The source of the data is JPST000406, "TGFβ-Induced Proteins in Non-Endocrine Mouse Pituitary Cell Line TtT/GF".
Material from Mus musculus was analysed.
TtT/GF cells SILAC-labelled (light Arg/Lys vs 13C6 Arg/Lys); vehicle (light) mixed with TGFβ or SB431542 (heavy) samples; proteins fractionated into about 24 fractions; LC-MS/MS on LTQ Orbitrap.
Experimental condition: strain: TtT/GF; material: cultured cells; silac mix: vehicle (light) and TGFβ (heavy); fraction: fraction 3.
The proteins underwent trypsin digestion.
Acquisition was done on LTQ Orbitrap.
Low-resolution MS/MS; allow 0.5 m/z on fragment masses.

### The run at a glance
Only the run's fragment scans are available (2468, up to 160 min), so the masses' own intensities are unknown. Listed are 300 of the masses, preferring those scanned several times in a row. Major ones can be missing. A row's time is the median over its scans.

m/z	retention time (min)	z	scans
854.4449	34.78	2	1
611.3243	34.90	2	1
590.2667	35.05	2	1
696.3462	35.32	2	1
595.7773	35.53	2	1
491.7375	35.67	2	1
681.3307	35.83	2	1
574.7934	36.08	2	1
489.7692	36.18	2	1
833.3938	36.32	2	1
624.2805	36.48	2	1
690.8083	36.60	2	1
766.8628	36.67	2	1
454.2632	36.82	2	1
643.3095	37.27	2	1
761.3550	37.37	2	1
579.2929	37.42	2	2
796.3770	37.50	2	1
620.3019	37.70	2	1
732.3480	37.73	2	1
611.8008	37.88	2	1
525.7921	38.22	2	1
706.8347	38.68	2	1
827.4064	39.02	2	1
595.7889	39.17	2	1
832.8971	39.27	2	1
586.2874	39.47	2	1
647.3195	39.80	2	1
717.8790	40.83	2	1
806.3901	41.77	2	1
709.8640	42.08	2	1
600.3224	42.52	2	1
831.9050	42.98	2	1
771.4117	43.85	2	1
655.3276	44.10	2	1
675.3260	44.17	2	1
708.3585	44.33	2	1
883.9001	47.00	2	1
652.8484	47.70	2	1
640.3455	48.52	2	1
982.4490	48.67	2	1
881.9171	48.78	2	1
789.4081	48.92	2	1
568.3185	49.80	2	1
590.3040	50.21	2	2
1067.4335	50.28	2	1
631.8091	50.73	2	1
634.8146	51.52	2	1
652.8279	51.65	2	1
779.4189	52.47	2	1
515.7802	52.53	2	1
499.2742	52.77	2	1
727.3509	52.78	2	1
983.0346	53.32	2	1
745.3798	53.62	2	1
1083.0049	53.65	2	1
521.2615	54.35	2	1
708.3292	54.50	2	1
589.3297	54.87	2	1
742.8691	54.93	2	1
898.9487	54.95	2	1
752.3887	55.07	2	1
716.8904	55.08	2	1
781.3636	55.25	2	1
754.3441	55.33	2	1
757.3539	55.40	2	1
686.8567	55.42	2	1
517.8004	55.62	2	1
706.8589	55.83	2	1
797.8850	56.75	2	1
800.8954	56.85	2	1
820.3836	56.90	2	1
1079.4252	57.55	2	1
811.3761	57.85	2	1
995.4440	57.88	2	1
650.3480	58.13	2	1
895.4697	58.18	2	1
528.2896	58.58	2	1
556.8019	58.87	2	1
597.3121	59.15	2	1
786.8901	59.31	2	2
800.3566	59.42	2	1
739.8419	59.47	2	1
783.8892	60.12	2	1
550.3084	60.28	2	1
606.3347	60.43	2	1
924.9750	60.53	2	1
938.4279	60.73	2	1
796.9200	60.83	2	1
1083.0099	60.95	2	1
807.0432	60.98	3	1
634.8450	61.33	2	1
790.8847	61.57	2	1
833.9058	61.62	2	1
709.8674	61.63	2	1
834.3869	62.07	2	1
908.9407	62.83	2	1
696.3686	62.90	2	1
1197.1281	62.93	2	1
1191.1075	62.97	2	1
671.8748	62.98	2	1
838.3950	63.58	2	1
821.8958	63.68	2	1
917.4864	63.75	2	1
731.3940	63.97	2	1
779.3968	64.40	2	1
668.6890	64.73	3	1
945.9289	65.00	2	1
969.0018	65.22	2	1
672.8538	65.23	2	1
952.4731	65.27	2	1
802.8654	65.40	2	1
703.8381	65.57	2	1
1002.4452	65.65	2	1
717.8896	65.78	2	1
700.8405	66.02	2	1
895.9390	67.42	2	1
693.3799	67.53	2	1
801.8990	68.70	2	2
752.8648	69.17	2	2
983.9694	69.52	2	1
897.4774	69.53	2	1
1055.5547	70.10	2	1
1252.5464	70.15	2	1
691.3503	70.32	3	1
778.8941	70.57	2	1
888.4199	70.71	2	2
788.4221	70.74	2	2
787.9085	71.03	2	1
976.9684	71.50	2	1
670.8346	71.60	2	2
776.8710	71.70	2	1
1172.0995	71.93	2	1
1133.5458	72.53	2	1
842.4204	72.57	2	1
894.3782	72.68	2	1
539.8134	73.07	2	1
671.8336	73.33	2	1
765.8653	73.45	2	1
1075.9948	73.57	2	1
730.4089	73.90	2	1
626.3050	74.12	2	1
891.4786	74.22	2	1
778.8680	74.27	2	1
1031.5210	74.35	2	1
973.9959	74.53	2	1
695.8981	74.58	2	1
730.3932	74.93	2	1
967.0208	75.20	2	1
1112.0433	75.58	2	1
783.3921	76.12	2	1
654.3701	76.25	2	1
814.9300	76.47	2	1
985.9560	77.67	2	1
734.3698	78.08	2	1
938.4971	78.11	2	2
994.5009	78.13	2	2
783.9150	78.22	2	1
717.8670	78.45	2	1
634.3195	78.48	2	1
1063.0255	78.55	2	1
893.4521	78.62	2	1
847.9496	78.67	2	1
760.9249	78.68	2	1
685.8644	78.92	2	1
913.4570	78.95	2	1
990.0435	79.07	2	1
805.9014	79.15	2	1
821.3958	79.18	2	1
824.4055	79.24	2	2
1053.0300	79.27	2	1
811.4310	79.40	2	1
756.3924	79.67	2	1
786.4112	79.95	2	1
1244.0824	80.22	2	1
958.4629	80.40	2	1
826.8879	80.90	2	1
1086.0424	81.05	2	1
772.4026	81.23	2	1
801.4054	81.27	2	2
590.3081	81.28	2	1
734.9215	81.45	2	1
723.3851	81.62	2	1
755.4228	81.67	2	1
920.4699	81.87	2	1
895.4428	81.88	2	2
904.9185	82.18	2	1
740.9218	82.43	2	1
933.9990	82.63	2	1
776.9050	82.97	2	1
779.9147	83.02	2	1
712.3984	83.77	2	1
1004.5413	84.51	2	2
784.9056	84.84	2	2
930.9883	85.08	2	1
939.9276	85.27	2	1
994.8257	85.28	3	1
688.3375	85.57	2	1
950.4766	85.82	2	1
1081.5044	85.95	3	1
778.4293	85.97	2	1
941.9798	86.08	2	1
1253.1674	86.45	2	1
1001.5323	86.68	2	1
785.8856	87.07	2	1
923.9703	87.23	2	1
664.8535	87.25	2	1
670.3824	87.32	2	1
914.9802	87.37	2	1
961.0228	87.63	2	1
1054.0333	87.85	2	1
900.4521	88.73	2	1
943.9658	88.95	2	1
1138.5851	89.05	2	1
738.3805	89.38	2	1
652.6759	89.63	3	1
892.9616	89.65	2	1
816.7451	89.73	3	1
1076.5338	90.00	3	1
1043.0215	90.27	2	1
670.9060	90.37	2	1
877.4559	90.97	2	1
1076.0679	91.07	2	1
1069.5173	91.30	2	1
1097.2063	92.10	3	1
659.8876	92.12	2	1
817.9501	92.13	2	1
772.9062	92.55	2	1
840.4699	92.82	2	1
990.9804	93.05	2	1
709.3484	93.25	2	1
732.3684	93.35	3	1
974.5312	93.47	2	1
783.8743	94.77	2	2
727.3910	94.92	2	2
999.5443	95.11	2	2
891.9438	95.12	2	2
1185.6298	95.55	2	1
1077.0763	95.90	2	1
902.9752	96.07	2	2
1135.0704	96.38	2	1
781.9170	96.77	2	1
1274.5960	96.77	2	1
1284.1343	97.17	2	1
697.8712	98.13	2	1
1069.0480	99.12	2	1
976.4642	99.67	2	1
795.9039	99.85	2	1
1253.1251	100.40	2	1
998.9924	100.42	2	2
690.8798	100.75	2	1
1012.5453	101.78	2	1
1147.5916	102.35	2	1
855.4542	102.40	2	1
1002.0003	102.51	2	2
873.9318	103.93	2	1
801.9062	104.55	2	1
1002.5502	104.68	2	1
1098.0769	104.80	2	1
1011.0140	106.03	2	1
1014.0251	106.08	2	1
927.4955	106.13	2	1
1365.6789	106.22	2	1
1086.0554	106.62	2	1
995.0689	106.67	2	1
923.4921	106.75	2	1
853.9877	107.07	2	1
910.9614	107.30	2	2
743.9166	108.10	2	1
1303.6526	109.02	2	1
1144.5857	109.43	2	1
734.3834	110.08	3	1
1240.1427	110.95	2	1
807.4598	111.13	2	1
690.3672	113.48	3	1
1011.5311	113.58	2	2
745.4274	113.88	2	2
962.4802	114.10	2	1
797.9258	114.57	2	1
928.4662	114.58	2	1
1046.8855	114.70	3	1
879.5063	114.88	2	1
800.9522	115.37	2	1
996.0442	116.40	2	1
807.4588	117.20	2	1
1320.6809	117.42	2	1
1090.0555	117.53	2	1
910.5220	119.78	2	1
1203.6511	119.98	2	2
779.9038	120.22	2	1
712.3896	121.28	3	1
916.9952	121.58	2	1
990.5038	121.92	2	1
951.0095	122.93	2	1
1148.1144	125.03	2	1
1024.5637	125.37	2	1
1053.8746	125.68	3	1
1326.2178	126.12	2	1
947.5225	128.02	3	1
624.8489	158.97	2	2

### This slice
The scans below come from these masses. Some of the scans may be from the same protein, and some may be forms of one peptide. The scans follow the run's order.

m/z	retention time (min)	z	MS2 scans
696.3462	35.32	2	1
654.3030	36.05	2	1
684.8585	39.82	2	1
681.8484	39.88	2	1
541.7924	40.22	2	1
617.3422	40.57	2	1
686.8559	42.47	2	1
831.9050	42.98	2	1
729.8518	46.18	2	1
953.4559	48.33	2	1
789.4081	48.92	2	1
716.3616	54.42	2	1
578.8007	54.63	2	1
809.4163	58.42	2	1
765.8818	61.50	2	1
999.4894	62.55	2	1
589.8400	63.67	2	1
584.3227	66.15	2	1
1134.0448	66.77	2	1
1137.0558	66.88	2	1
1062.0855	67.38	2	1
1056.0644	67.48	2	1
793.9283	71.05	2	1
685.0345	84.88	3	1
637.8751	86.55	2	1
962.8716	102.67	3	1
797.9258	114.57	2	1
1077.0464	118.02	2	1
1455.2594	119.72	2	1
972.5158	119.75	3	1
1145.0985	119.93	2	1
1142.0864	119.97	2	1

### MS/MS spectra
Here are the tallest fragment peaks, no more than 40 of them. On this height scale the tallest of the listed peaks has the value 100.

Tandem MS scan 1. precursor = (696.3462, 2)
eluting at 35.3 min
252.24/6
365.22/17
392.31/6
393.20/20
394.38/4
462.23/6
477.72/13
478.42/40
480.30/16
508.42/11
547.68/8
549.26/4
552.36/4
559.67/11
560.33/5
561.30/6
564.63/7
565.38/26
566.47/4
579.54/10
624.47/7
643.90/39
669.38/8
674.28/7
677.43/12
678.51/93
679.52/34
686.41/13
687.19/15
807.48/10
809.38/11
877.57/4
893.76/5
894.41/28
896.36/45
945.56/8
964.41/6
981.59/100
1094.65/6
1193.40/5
Peak annotations:
mz,ion
252.24,y2
393.20,b4-18
394.38,b4-18 iso1
478.42,y4
480.30,b5-18
565.38,y5
566.47,y5 iso1
687.19,prec-18^2+
807.48,y7
809.38,b8-18
877.57,y8-17
894.41,y8
896.36,b9-18
964.41,y9-17
981.59,y9
1094.65,y10
Matches:
- EPAISSQNSPEAR[+6.0201] - confident

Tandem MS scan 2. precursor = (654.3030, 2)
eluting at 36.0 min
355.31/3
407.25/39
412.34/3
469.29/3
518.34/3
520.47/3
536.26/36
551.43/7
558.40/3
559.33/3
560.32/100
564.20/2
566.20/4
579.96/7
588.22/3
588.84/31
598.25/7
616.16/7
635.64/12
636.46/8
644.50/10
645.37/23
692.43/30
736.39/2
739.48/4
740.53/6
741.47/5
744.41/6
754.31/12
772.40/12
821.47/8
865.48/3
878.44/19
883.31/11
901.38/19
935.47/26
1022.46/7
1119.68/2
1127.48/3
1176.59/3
Peak annotations:
mz,ion
407.25,y3
469.29,b6-18
518.34,y4-18
536.26,y4
560.32,y11^2+
588.22,a7
588.84,y12^2+
598.25,b7-18
616.16,b7
645.37,prec-18^2+
692.43,y6
744.41,a9
754.31,b9-18
772.40,b9
821.47,y7
878.44,y8
883.31,b10-18
901.38,b10
935.47,y9
1022.46,y10
1119.68,y11
1127.48,b12
1176.59,y12
Matches:
- MGPSGGEGVEPER[+6.0201] - confident

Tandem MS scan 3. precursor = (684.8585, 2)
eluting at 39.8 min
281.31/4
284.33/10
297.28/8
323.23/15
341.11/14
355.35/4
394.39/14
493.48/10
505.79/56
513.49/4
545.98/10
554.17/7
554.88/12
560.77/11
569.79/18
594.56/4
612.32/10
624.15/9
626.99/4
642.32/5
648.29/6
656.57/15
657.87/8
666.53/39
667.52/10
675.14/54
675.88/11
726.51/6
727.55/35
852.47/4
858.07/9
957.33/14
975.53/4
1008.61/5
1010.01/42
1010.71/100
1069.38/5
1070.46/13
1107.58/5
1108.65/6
Peak annotations:
mz,ion
281.31,y2
341.11,b3-18
394.39,y3
493.48,y4
505.79,y9^2+
513.49,b5
569.79,y10^2+
642.32,b6
656.57,y5
675.88,prec-18^2+
727.55,y6
975.53,b9
1010.71,y9
Matches:
- ETQPGEAYVIQK[+6.0201] - confident

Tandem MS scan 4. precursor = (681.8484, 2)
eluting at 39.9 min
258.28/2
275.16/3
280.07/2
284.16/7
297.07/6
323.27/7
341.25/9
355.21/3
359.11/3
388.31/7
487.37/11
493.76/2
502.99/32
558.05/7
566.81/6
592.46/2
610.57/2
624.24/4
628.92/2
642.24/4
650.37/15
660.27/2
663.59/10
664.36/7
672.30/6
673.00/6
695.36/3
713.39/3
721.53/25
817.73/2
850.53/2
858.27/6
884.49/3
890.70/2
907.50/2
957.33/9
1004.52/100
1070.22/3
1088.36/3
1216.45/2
Relative to scan 3, the neutral mass is about 6.02 Da lighter. Shared peaks include scan 3's b6. Moved by the same mass: that scan's y2 to 275.16, y3 to 388.31, y4 to 487.37, y5 to 650.37, y6 to 721.53.
Peak annotations:
mz,ion
275.16,y2
341.25,b3-18
359.11,b3
388.31,y3
487.37,y4
502.99,y9^2+
566.81,y10^2+
624.24,b6-18
642.24,b6
650.37,y5
673.00,prec-18^2+
695.36,b7-18
713.39,b7
721.53,y6
850.53,y7
858.27,b8-18
907.50,y8
957.33,b9-18
1004.52,y9
Matches:
- ETQPGEAYVIQK - confident

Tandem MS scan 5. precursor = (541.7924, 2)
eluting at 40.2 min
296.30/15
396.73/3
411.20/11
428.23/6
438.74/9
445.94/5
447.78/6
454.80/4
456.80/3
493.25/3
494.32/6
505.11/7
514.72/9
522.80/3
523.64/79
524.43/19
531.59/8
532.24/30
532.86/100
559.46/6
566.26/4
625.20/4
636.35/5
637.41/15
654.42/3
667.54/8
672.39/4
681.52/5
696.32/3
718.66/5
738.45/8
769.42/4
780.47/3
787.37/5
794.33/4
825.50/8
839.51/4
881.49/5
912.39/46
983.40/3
Peak annotations:
mz,ion
296.30,y2
411.20,y3
428.23,b5-18
456.80,y8^2+
532.86,prec-18^2+
559.46,b6
637.41,y5
654.42,b7-18
672.39,b7
738.45,y6
769.42,b8-18
787.37,b8
825.50,y7
912.39,y8
Matches:
- VASSTLLDDR[+6.0201] - confident

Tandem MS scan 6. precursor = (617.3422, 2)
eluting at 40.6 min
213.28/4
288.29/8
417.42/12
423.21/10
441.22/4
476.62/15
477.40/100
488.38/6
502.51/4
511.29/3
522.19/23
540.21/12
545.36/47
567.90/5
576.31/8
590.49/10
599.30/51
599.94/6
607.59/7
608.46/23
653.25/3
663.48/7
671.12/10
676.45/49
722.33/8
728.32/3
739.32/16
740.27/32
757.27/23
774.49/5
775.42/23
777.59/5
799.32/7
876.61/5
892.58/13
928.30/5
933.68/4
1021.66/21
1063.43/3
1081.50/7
Peak annotations:
mz,ion
213.28,b2
477.40,y4
502.51,y9-18^2+
511.29,y9^2+
567.90,y10^2+
576.31,y5
608.46,prec-18^2+
663.48,y6
739.32,b7-18
757.27,b7
777.59,y7
892.58,y8
1021.66,y9
1063.43,b10-18
1081.50,b10
Matches:
- VLEDNSVPQVK[+6.0201] - confident

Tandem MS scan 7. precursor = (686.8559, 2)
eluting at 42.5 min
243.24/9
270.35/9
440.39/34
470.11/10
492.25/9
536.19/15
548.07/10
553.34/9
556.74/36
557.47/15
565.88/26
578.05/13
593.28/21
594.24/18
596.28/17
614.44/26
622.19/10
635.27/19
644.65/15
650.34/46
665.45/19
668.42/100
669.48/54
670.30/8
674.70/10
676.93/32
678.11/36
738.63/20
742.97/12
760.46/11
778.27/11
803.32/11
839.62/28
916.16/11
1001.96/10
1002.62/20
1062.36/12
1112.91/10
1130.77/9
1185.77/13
Peak annotations:
mz,ion
243.24,b2
440.39,y4
553.34,y5
565.88,y10^2+
635.27,b5
678.11,prec-18^2+
738.63,y7
803.32,b7-17
839.62,y8
1002.62,y9
1130.77,y10
Matches:
- LEQYTNAIEGTK[+6.0201] - confident

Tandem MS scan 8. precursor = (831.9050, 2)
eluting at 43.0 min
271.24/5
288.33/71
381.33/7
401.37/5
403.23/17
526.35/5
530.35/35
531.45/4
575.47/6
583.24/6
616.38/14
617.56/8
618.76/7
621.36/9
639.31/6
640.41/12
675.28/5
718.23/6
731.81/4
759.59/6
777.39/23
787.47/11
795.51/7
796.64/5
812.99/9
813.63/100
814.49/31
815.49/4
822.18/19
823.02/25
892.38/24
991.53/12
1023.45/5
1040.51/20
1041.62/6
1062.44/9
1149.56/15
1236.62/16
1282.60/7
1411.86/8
Peak annotations:
mz,ion
381.33,y3
583.24,y5
640.41,y6
675.28,y13^2+
731.81,y14^2+
777.39,y7
823.02,prec-18^2+
892.38,y8
991.53,y9
1023.45,b10
1062.44,y10
1149.56,y11
1236.62,y12
1282.60,b13
1411.86,b14
Matches:
- EALLSSAVDHGSDEAR[+6.0201] - confident

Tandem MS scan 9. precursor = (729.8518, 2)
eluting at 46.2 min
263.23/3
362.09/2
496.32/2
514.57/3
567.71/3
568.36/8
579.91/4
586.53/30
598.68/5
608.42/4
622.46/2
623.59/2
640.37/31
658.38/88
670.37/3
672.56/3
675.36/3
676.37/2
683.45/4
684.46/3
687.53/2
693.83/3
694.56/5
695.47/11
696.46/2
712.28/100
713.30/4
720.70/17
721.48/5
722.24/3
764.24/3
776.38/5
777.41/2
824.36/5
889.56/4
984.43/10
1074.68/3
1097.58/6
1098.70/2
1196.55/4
Peak annotations:
mz,ion
263.23,b2
362.09,b3
608.42,y5
695.47,y6
696.46,y6 iso1
720.70,prec-18^2+
764.24,b6
824.36,y7
984.43,y8
1097.58,y9
1098.70,y9 iso1
1196.55,y10
Matches:
- YVVLC[+57.0215]ESPQDSR[+6.0201] - likely

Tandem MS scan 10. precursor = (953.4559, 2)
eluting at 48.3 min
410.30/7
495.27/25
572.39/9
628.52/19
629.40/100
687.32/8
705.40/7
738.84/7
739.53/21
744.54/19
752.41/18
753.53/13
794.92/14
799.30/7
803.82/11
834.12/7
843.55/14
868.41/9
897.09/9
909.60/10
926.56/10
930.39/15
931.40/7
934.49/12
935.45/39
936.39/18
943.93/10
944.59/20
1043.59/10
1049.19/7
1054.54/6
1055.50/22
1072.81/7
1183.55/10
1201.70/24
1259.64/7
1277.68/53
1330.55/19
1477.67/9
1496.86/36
Peak annotations:
mz,ion
410.30,y3
572.39,y4
629.40,y5
687.32,b6-18
705.40,b6
739.53,y12^2+
744.54,y6
794.92,y13-18^2+
843.55,y7
868.41,y14^2+ or b15-18^2+
897.09,y15^2+
926.56,y8-18
934.49,a8
944.59,y8
1054.54,y9-18
1072.81,y9
1201.70,y10
1259.64,b11-18
1277.68,b11
1477.67,y12
1496.86,b13
Matches:
- IGEEFEEQTVDGR[+6.0201]PC[+57.0215]K[+6.0201] - confident

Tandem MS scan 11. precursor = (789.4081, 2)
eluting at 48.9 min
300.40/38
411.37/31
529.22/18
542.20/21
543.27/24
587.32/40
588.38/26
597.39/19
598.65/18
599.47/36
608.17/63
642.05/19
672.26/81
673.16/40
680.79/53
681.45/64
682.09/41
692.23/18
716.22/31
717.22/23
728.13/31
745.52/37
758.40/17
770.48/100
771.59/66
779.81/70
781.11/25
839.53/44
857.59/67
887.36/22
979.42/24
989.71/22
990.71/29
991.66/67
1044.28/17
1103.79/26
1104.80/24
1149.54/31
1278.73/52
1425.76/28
Peak annotations:
mz,ion
300.40,y2
542.20,y4
587.32,b5
599.47,y5
681.45,y11^2+
857.59,y7
979.42,b8
991.66,y8
1149.54,b10
1278.73,b11
1425.76,b12
Matches:
- SEEQLK[+6.0201]EEGIEFK[+6.0201] - confident

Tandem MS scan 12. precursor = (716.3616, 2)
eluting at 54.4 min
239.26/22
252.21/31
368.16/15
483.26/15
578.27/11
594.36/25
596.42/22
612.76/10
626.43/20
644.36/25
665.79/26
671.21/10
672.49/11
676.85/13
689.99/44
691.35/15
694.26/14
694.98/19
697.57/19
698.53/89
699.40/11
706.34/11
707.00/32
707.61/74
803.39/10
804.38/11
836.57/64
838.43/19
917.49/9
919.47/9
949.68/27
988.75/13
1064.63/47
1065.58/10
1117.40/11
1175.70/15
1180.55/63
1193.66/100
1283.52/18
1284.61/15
Peak annotations:
mz,ion
239.26,b2
252.21,y2
368.16,b3
483.26,b4
578.27,b5-18
594.36,y5
596.42,b5
626.43,b11^2+
691.35,b6-18
706.34,y6-17
707.61,prec-18^2+
836.57,y7
838.43,b7
949.68,y8
1064.63,y9
1065.58,b9
1175.70,y10-18
1180.55,b10
1193.66,y10
Matches:
- THEDILENLDAR[+6.0201] - confident

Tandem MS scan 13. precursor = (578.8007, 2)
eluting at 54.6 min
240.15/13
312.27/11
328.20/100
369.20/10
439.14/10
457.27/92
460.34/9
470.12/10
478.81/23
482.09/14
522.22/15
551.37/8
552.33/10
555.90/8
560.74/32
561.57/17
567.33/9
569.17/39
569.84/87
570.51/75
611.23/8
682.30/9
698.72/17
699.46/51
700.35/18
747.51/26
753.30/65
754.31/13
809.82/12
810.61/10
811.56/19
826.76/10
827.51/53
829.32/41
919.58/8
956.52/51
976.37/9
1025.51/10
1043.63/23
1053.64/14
Peak annotations:
mz,ion
312.27,b3-18
328.20,y2
457.27,y3
478.81,y7^2+
522.22,y8^2+
552.33,y4-18
569.84,prec-18^2+
682.30,b6-18 or y5-17
699.46,y5
811.56,b7-18
827.51,y6
829.32,b7
956.52,y7
976.37,b8
1025.51,y8-18
1043.63,y8
Matches:
- LSEQELEFR[+6.0201] - confident

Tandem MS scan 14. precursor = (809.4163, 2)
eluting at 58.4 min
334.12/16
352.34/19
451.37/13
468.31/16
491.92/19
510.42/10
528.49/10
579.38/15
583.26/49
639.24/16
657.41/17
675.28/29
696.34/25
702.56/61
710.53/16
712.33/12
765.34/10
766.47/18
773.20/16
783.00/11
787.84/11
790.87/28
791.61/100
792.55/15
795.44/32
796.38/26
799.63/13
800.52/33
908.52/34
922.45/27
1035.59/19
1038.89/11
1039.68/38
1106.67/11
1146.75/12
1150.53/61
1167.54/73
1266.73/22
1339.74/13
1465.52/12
Peak annotations:
mz,ion
334.12,b3-18
352.34,b3
451.37,b4
468.31,y4
579.38,b5
583.26,y5
696.34,y6
702.56,y12^2+
710.53,b6
795.44,y7
800.52,prec-18^2+
908.52,y8
922.45,b8
1035.59,b9
1039.68,y9
1150.53,b10
1167.54,y10
1266.73,y11
Matches:
- VDHVQMIVLDEADK[+6.0201] - confident

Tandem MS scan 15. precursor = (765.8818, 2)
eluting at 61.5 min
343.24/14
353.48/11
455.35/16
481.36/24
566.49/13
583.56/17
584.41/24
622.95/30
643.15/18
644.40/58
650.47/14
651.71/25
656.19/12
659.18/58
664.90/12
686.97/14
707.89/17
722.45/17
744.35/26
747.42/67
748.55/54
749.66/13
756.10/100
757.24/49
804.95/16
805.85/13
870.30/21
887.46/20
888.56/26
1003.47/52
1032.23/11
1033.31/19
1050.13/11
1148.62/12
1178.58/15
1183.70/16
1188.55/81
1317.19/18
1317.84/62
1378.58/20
Peak annotations:
mz,ion
343.24,b3
481.36,y4
566.49,y9^2+
643.15,b6
644.40,y5
650.47,y11-18^2+
659.18,y11^2+
870.30,b8-17 or y7-18
887.46,b8
888.56,y7
1003.47,y8
1033.31,b9-17
1178.58,b10
1188.55,y10
1317.84,y11
1378.58,b12
Matches:
- NVEGQDMLYQSLK[+6.0201] - confident

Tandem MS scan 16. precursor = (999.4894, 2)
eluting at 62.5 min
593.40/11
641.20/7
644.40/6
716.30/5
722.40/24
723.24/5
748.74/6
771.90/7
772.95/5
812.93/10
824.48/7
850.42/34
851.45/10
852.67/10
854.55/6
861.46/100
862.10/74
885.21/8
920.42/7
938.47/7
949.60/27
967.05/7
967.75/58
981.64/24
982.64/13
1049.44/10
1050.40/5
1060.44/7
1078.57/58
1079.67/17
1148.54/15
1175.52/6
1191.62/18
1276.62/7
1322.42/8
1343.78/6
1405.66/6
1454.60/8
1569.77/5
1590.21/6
Peak annotations:
mz,ion
593.40,y5
722.40,y6
723.24,y6 iso1
812.93,y14^2+
850.42,y7
851.45,y7 iso1
852.67,y15-18^2+
861.46,y15^2+
920.42,b8
949.60,y8
1049.44,b9
1050.40,b9 iso1
1060.44,y9-18
1078.57,y9
1079.67,y9 iso1
1148.54,b10
1191.62,y10
1276.62,b11
1405.66,b12
Matches:
- FEPSSQMIEVQEGQNLR[+6.0201] - confident

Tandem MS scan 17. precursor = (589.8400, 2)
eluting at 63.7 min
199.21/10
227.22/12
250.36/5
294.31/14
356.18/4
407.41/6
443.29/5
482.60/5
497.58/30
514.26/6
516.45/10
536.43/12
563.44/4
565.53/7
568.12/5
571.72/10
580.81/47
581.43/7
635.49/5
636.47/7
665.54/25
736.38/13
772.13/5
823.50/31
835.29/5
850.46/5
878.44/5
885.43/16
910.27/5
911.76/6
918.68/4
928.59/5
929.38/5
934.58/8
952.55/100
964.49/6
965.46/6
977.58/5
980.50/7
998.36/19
Peak annotations:
mz,ion
199.21,a2
227.22,b2
294.31,y2
356.18,b3
407.41,y3
443.29,b4
514.26,b5
536.43,y4
580.81,prec-18^2+
665.54,y5
736.38,y6
823.50,y7
885.43,b8
934.58,y8-18
952.55,y8
980.50,b9-18
998.36,b9
Matches:
- LIESAEELIR[+6.0201] - confident

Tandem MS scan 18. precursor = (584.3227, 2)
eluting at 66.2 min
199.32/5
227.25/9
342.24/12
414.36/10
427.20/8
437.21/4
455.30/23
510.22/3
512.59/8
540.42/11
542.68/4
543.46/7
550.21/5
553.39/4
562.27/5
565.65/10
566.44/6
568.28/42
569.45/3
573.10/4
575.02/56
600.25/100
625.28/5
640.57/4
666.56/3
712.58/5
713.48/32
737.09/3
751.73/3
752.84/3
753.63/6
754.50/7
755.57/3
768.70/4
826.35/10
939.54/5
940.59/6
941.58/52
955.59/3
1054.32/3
Peak annotations:
mz,ion
199.32,a2
227.25,b2
342.24,b3
414.36,y3
427.20,a4
437.21,b4-18
455.30,b4
540.42,a5
543.46,y4
568.28,b5
569.45,b5 iso1
575.02,prec-18^2+
600.25,y5
625.28,b6
713.48,y6
754.50,b7
755.57,b7 iso1
826.35,y7
941.58,y8
Matches:
- ILDILGETC[+57.0215]K[+6.0201] - confident

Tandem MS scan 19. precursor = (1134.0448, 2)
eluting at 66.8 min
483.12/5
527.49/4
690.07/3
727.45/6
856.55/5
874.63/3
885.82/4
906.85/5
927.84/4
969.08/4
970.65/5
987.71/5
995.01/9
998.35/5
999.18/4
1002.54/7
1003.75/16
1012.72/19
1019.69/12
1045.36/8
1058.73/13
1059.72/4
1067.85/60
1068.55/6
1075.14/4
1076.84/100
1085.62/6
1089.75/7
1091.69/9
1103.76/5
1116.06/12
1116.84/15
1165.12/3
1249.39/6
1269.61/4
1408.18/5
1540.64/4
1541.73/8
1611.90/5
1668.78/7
Peak annotations:
mz,ion
727.45,y7
970.65,y9
1002.54,b11-17
1003.75,b20-18^2+
1012.72,b20^2+
1019.69,b11
1067.85,b21-18^2+
1068.55,y10-17
1076.84,b21^2+
1085.62,y10
1611.90,y14
1668.78,y15
Matches:
- GVNTGAVGSYIYDKDPEGTVQP - probable

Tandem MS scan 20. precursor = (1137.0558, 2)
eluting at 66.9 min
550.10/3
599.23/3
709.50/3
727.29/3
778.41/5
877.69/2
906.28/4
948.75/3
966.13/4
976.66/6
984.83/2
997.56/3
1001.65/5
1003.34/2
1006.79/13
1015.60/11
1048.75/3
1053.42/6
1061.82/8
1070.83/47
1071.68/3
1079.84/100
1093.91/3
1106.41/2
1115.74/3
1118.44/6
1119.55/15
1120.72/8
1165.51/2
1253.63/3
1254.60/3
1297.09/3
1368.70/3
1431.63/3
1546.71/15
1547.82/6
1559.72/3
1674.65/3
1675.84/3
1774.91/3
Against scan 19, this peptide measures about 6.02 Da heavier. The peaks in common include scan 19's y7. Moved by the same mass, divided by the ion's charge: scan 19's b20^2+ to 1015.60, b21^2+ to 1079.84, y15 to 1674.65.
Peak annotations:
mz,ion
599.23,b7
727.29,y7
906.28,b10
1006.79,b20-18^2+ or b20-17^2+
1015.60,b20^2+
1079.84,b21^2+
1165.51,b12-17
1431.63,b14
1546.71,b15
1547.82,b15 iso1
1674.65,y15
1675.84,y15 iso1
Matches:
- GVNTGAVGSYIYDK[+6.0201]DPEGTVQP - probable

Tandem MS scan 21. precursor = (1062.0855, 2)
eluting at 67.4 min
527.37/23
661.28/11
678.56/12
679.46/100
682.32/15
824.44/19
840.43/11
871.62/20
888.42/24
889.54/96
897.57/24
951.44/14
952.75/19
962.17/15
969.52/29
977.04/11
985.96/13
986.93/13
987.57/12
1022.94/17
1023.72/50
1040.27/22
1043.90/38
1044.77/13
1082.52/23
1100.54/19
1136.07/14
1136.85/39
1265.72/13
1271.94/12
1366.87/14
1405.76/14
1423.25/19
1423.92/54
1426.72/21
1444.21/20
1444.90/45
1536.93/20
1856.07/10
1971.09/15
Peak annotations:
mz,ion
679.46,y6
682.32,b6-18
840.43,b8-18
871.62,y8-18
889.54,y8
897.57,y16^2+
962.17,y17^2+
969.52,b9-18
987.57,b9
1023.72,y9
1100.54,b10
1136.85,y10
1265.72,y11
1366.87,y12
1423.92,y13
1444.90,b13
1536.93,y14
1856.07,b17
1971.09,b18
Matches:
- SIEEQLGTEIK[+6.0201]PIPSNIDK[+6.0201] - confident

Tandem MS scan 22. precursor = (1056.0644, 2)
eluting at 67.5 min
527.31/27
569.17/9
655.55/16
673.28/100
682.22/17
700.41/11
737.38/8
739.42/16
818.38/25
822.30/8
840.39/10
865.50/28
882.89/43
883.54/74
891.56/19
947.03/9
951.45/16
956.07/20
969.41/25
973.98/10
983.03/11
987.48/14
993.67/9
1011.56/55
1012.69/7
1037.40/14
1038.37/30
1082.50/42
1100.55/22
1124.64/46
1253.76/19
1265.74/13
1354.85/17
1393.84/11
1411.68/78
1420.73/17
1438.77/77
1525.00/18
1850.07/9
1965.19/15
Compared with scan 21, the neutral mass is about 12.04 Da lighter. Shared peaks include scan 21's b9 and b10. Shifted by that mass: scan 21's y9 to 1011.56, y10 to 1124.64, y11 to 1253.76, y12 to 1354.85, y13 to 1411.68.
Peak annotations:
mz,ion
569.17,b5-18
673.28,y6
682.22,b6-18
700.41,b6
739.42,b7-18
840.39,b8-18
865.50,y8-18
883.54,y8
891.56,y16^2+
947.03,y17-18^2+
956.07,y17^2+
969.41,b9-18
983.03,b18^2+
987.48,b9
993.67,y9-18
1011.56,y9
1082.50,b10-18
1100.55,b10
1124.64,y10
1253.76,y11
1354.85,y12
1393.84,y13-18
1411.68,y13
1420.73,b13-18
1438.77,b13
1525.00,y14
1850.07,b17
Matches:
- SIEEQLGTEIKPIPSNIDK - confident

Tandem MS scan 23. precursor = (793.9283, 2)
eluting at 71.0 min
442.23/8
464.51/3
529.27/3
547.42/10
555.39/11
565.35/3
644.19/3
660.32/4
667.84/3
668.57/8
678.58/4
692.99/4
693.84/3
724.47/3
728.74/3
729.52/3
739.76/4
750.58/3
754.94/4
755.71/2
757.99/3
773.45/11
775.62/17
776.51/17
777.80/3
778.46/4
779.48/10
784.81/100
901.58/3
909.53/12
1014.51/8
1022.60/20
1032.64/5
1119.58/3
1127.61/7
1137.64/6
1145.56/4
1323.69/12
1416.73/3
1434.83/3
Peak annotations:
mz,ion
442.23,y3
547.42,b5-18
555.39,y4
565.35,b5
660.32,b6-18
668.57,y5
678.58,b6
773.45,b7-18
778.46,y6-18
779.48,y6-17
784.81,prec-18^2+
901.58,b8-18
909.53,y7
1014.51,b9-18
1022.60,y8
1032.64,b9
1119.58,y9-18
1127.61,b10-18
1137.64,y9
1145.56,b10
1323.69,y11
1416.73,b12-18
1434.83,b12
Matches:
- EK[+6.0201]GEDLIQILC[+57.0215]EK[+6.0201] - confident

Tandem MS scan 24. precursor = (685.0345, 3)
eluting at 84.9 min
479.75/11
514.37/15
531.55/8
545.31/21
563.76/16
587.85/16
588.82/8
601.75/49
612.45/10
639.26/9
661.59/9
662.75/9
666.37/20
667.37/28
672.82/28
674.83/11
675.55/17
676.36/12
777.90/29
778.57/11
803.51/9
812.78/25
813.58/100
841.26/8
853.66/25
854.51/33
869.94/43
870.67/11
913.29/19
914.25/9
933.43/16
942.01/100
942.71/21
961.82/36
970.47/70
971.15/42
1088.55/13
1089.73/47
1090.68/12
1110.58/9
Peak annotations:
mz,ion
777.90,y13^2+
813.58,y14^2+
869.94,y15^2+
942.01,y17^2+
961.82,y8
970.47,y18^2+
Matches:
- LGGSLADSYLDEGFLLDK[+6.0201]K[+6.0201] - probable

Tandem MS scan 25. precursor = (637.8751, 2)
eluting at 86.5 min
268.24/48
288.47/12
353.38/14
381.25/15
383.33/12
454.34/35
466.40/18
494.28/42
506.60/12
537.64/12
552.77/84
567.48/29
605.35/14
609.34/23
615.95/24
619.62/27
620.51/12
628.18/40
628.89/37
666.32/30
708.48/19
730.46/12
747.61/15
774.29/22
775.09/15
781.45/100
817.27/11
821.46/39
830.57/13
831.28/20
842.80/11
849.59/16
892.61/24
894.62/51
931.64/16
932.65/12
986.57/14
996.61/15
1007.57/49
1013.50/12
Peak annotations:
mz,ion
268.24,y2 or b3
353.38,a4
381.25,b4
383.33,y3
454.34,y4
466.40,a5
494.28,b5
552.77,y10^2+
567.48,y5
609.34,b6
628.89,prec-18^2+
666.32,y6
708.48,b7
781.45,y7
821.46,b8
892.61,b9
894.62,y8
1007.57,y9
Matches:
- LGPLLDVLADSR[+6.0201] - confident

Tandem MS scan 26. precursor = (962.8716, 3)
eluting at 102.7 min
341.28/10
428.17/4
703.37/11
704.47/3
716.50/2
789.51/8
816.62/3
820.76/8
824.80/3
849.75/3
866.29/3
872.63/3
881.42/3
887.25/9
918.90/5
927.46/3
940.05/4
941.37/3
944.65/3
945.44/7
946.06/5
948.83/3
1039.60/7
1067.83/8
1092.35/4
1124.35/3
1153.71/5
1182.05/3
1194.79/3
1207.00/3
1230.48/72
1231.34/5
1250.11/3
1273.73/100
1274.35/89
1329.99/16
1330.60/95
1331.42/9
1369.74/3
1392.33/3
Peak annotations:
mz,ion
341.28,b3
428.17,b4
703.37,y6
704.47,y6 iso1
820.76,y22^3+
887.25,y24^3+
940.05,y16^2+
1067.83,y19^2+
1124.35,y20^2+
1230.48,y22^2+
1273.73,y23^2+
1330.60,y24^2+
Matches:
- NLISPDLGVVFLNVPENLK[+6.0201]DPEPNIK[+6.0201] - probable

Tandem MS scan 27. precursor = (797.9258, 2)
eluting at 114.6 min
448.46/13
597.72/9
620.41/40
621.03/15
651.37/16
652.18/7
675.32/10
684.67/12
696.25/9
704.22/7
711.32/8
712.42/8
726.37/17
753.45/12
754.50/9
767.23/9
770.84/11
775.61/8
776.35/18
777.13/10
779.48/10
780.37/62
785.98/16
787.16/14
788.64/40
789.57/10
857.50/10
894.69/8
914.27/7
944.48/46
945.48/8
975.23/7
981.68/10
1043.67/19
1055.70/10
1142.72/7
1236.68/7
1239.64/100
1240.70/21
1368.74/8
Peak annotations:
mz,ion
620.41,y10^2+
651.37,b6
652.18,b6 iso1
726.37,y5
788.64,prec-18^2+
857.50,y6
944.48,y7
945.48,y7 iso1
1043.67,y8
1055.70,b9
1239.64,y10
1240.70,y10 iso1
1368.74,y11
Matches:
- LLEPVVSMWDMLR[+6.0201] - confident

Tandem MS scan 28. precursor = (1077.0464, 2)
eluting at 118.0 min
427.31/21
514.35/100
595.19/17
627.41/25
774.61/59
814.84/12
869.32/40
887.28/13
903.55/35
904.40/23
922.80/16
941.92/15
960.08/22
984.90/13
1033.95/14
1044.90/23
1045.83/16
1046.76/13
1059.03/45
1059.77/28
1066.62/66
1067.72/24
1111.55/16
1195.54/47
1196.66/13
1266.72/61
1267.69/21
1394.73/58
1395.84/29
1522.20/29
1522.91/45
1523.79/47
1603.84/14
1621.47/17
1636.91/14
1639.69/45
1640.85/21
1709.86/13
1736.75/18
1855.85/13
Peak annotations:
mz,ion
427.31,y3
514.35,y4
627.41,y5
774.61,y6
869.32,y14^2+ or b8-18
887.28,b8
903.55,y7
904.40,y7 iso1
960.08,y16-18^2+
1066.62,y8
1067.72,y8 iso1
1195.54,y9
1196.66,y9 iso1
1266.72,y10
1267.69,y10 iso1
1394.73,y11
1395.84,y11 iso1
1522.91,y12
1523.79,y12 iso1
1639.69,b14
1640.85,b14 iso1
1709.86,b15-17
1855.85,b16-18
Matches:
- ESTVTLQQAEYEFLSFVR[+6.0201] - confident

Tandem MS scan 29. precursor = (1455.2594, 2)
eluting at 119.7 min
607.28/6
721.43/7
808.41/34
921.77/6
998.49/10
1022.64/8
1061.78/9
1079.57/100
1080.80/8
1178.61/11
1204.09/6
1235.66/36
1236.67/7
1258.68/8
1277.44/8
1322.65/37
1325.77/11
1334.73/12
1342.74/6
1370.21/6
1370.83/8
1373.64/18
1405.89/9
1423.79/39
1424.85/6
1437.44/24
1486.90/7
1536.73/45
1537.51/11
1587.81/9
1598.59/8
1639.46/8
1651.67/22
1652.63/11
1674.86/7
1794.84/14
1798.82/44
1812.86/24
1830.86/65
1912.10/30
Peak annotations:
mz,ion
721.43,y7
808.41,y8
998.49,b11
1022.64,y10
1079.57,y11
1178.61,y12
1235.66,y13
1236.67,y13 iso1
1258.68,b13
1322.65,y14
1325.77,y27-18^2+
1334.73,y27^2+
1370.21,y28^2+
1373.64,b14
1423.79,y15
1424.85,y15 iso1
1486.90,b15
1536.73,y16
1587.81,b16
1651.67,y17
1652.63,y17 iso1
1674.86,b17
1798.82,y18
1812.86,b19-18
1830.86,b19
1912.10,y19
Matches:
- LGAPISSGLSDLFDLTSGVGTLSGSYVAPK - confident

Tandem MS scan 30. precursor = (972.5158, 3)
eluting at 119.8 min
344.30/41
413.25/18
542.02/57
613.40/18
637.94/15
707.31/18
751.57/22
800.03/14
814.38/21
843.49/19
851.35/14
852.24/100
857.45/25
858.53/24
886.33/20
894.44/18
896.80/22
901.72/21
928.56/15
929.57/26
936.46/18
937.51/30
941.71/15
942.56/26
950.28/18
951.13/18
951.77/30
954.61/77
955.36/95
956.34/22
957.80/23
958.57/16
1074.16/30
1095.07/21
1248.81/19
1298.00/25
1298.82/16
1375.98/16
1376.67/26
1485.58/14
Peak annotations:
mz,ion
814.38,y8
857.45,b18-18^2+
1095.07,b23^2+
1248.81,b26^2+
1298.00,b27^2+
Matches:
- LGAPISSGLSDLFDLTSGVGTLSGSYVAPK[+6.0201] - possible

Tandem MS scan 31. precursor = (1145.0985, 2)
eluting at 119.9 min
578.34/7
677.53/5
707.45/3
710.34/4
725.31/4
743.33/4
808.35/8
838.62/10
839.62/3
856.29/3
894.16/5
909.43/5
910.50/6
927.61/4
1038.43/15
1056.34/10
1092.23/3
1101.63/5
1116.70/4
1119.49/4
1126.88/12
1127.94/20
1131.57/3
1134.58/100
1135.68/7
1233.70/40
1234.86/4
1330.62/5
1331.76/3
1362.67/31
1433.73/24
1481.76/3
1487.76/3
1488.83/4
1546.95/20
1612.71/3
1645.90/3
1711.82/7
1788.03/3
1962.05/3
Peak annotations:
mz,ion
578.34,y4
677.53,y5
725.31,b7-18
743.33,b7
808.35,y6
838.62,b8-18
856.29,b8
909.43,b9-18
910.50,b9-17
927.61,b9
1038.43,b10-18
1056.34,b10
1116.70,y9-18
1134.58,y9
1135.68,y9 iso1
1233.70,y10
1362.67,y11
1433.73,y12
1481.76,b14
1546.95,y13
1612.71,b15
1645.90,y14
1711.82,b16
1962.05,b18
Matches:
- ETLAQTVLAEVPTQMVSYFR[+6.0201] - confident

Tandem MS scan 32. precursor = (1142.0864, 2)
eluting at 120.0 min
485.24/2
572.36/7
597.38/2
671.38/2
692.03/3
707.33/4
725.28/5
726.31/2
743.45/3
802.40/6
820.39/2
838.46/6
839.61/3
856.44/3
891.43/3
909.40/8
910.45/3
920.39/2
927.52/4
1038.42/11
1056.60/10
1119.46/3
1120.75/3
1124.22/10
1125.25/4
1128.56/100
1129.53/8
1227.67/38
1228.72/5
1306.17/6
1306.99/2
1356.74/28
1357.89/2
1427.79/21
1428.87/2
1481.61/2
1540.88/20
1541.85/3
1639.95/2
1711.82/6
Relative to scan 31, the neutral mass is about 6.02 Da lighter. Recurring here: scan 31's b7, b8, b9, b10 and b16. Moved by the same mass: scan 31's y4 to 572.36, y5 to 671.38, y6 to 802.40, y9 to 1128.56, y10 to 1227.67.
Peak annotations:
mz,ion
485.24,y3
572.36,y4
671.38,y5
725.28,b7-18
743.45,b7
802.40,y6
820.39,y14^2+
838.46,b8-18
856.44,b8
909.40,b9-18
927.52,b9
1056.60,b10
1128.56,y9
1129.53,y9 iso1
1227.67,y10
1228.72,y10 iso1
1356.74,y11
1357.89,y11 iso1
1427.79,y12
1428.87,y12 iso1
1540.88,y13
1541.85,y13 iso1
1639.95,y14
1711.82,b16
Matches:
- ETLAQTVLAEVPTQMVSYFR - confident

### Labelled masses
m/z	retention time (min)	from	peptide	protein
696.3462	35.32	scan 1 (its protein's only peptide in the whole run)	EPAISSQNSPEAR[+6.0201]	Tcea1 (rests on one peptide)
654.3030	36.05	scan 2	MGPSGGEGVEPER[+6.0201]	Lasp1
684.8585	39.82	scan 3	ETQPGEAYVIQK[+6.0201]	Map1b
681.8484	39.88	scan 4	ETQPGEAYVIQK	Map1b
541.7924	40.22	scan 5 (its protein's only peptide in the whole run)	VASSTLLDDR[+6.0201]	Uso1 (rests on one peptide)
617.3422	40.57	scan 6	VLEDNSVPQVK[+6.0201]	Pdhb
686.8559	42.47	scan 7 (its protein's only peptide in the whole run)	LEQYTNAIEGTK[+6.0201]	Cald1 (rests on one peptide)
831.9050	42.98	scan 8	EALLSSAVDHGSDEAR[+6.0201]	Cct2
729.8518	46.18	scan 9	YVVLC[+57.0215]ESPQDSR[+6.0201] (uncertain)	Tbc1d15, if the peptide is right
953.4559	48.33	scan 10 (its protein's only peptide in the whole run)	IGEEFEEQTVDGR[+6.0201]PC[+57.0215]K[+6.0201]	Crabp2 (rests on one peptide)
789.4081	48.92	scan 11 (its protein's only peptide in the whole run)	SEEQLK[+6.0201]EEGIEFK[+6.0201]	Dld (rests on one peptide)
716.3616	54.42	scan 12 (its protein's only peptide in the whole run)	THEDILENLDAR[+6.0201]	Mpst (rests on one peptide)
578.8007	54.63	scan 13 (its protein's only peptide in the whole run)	LSEQELEFR[+6.0201]	Immt (rests on one peptide)
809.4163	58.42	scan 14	VDHVQMIVLDEADK[+6.0201]	Ddx6
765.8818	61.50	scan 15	NVEGQDMLYQSLK[+6.0201]	Ap2b1 (or a close relative)
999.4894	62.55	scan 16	FEPSSQMIEVQEGQNLR[+6.0201]	Nomo1
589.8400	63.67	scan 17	LIESAEELIR[+6.0201]	Dnajc3
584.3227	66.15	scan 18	ILDILGETC[+57.0215]K[+6.0201]	Safb (or a close relative)
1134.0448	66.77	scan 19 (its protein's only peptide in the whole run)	GVNTGAVGSYIYDKDPEGTVQP	Crip2 (rests on one peptide)
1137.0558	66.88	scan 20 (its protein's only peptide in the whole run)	GVNTGAVGSYIYDK[+6.0201]DPEGTVQP	Crip2 (rests on one peptide)
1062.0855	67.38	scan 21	SIEEQLGTEIK[+6.0201]PIPSNIDK[+6.0201]	Ddx6
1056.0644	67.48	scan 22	SIEEQLGTEIKPIPSNIDK	Ddx6
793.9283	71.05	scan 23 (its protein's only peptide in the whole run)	EK[+6.0201]GEDLIQILC[+57.0215]EK[+6.0201]	Cd34 (rests on one peptide)
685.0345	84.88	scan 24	LGGSLADSYLDEGFLLDK[+6.0201]K[+6.0201]	Cct2
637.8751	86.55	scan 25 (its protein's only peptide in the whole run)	LGPLLDVLADSR[+6.0201]	Mogs (rests on one peptide)
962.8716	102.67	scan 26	NLISPDLGVVFLNVPENLK[+6.0201]DPEPNIK[+6.0201]	Map1b
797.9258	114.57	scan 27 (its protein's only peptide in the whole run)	LLEPVVSMWDMLR[+6.0201]	Vps4b (rests on one peptide)
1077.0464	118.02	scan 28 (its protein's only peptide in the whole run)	ESTVTLQQAEYEFLSFVR[+6.0201]	Rexo2 (rests on one peptide)
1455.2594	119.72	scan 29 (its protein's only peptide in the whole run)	LGAPISSGLSDLFDLTSGVGTLSGSYVAPK	Ap1b1 (rests on one peptide)
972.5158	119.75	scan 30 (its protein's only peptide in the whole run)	LGAPISSGLSDLFDLTSGVGTLSGSYVAPK[+6.0201] (uncertain)	Ap1b1, if the peptide is right (rests on one peptide)
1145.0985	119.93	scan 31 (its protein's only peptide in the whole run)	ETLAQTVLAEVPTQMVSYFR[+6.0201]	Cpne1 (rests on one peptide)
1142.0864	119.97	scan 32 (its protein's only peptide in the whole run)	ETLAQTVLAEVPTQMVSYFR	Cpne1 (rests on one peptide)

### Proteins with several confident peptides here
- Scans 3, 4 and 26: 2 peptides of Microtubule-associated protein 1B (Map1b, P14873). These scans cover residues 348-373 and 866-877 of its 2464 residues.
- Scans 8 and 24: 2 peptides of T-complex protein 1 subunit beta (Cct2, P80314). These scans cover residues 139-154 and 205-223 of its 535 residues.
- Scans 14, 21 and 22: 2 peptides of Probable ATP-dependent RNA helicase DDX6 (Ddx6, P54823). These scans cover residues 237-250 and 448-466 of its 483 residues.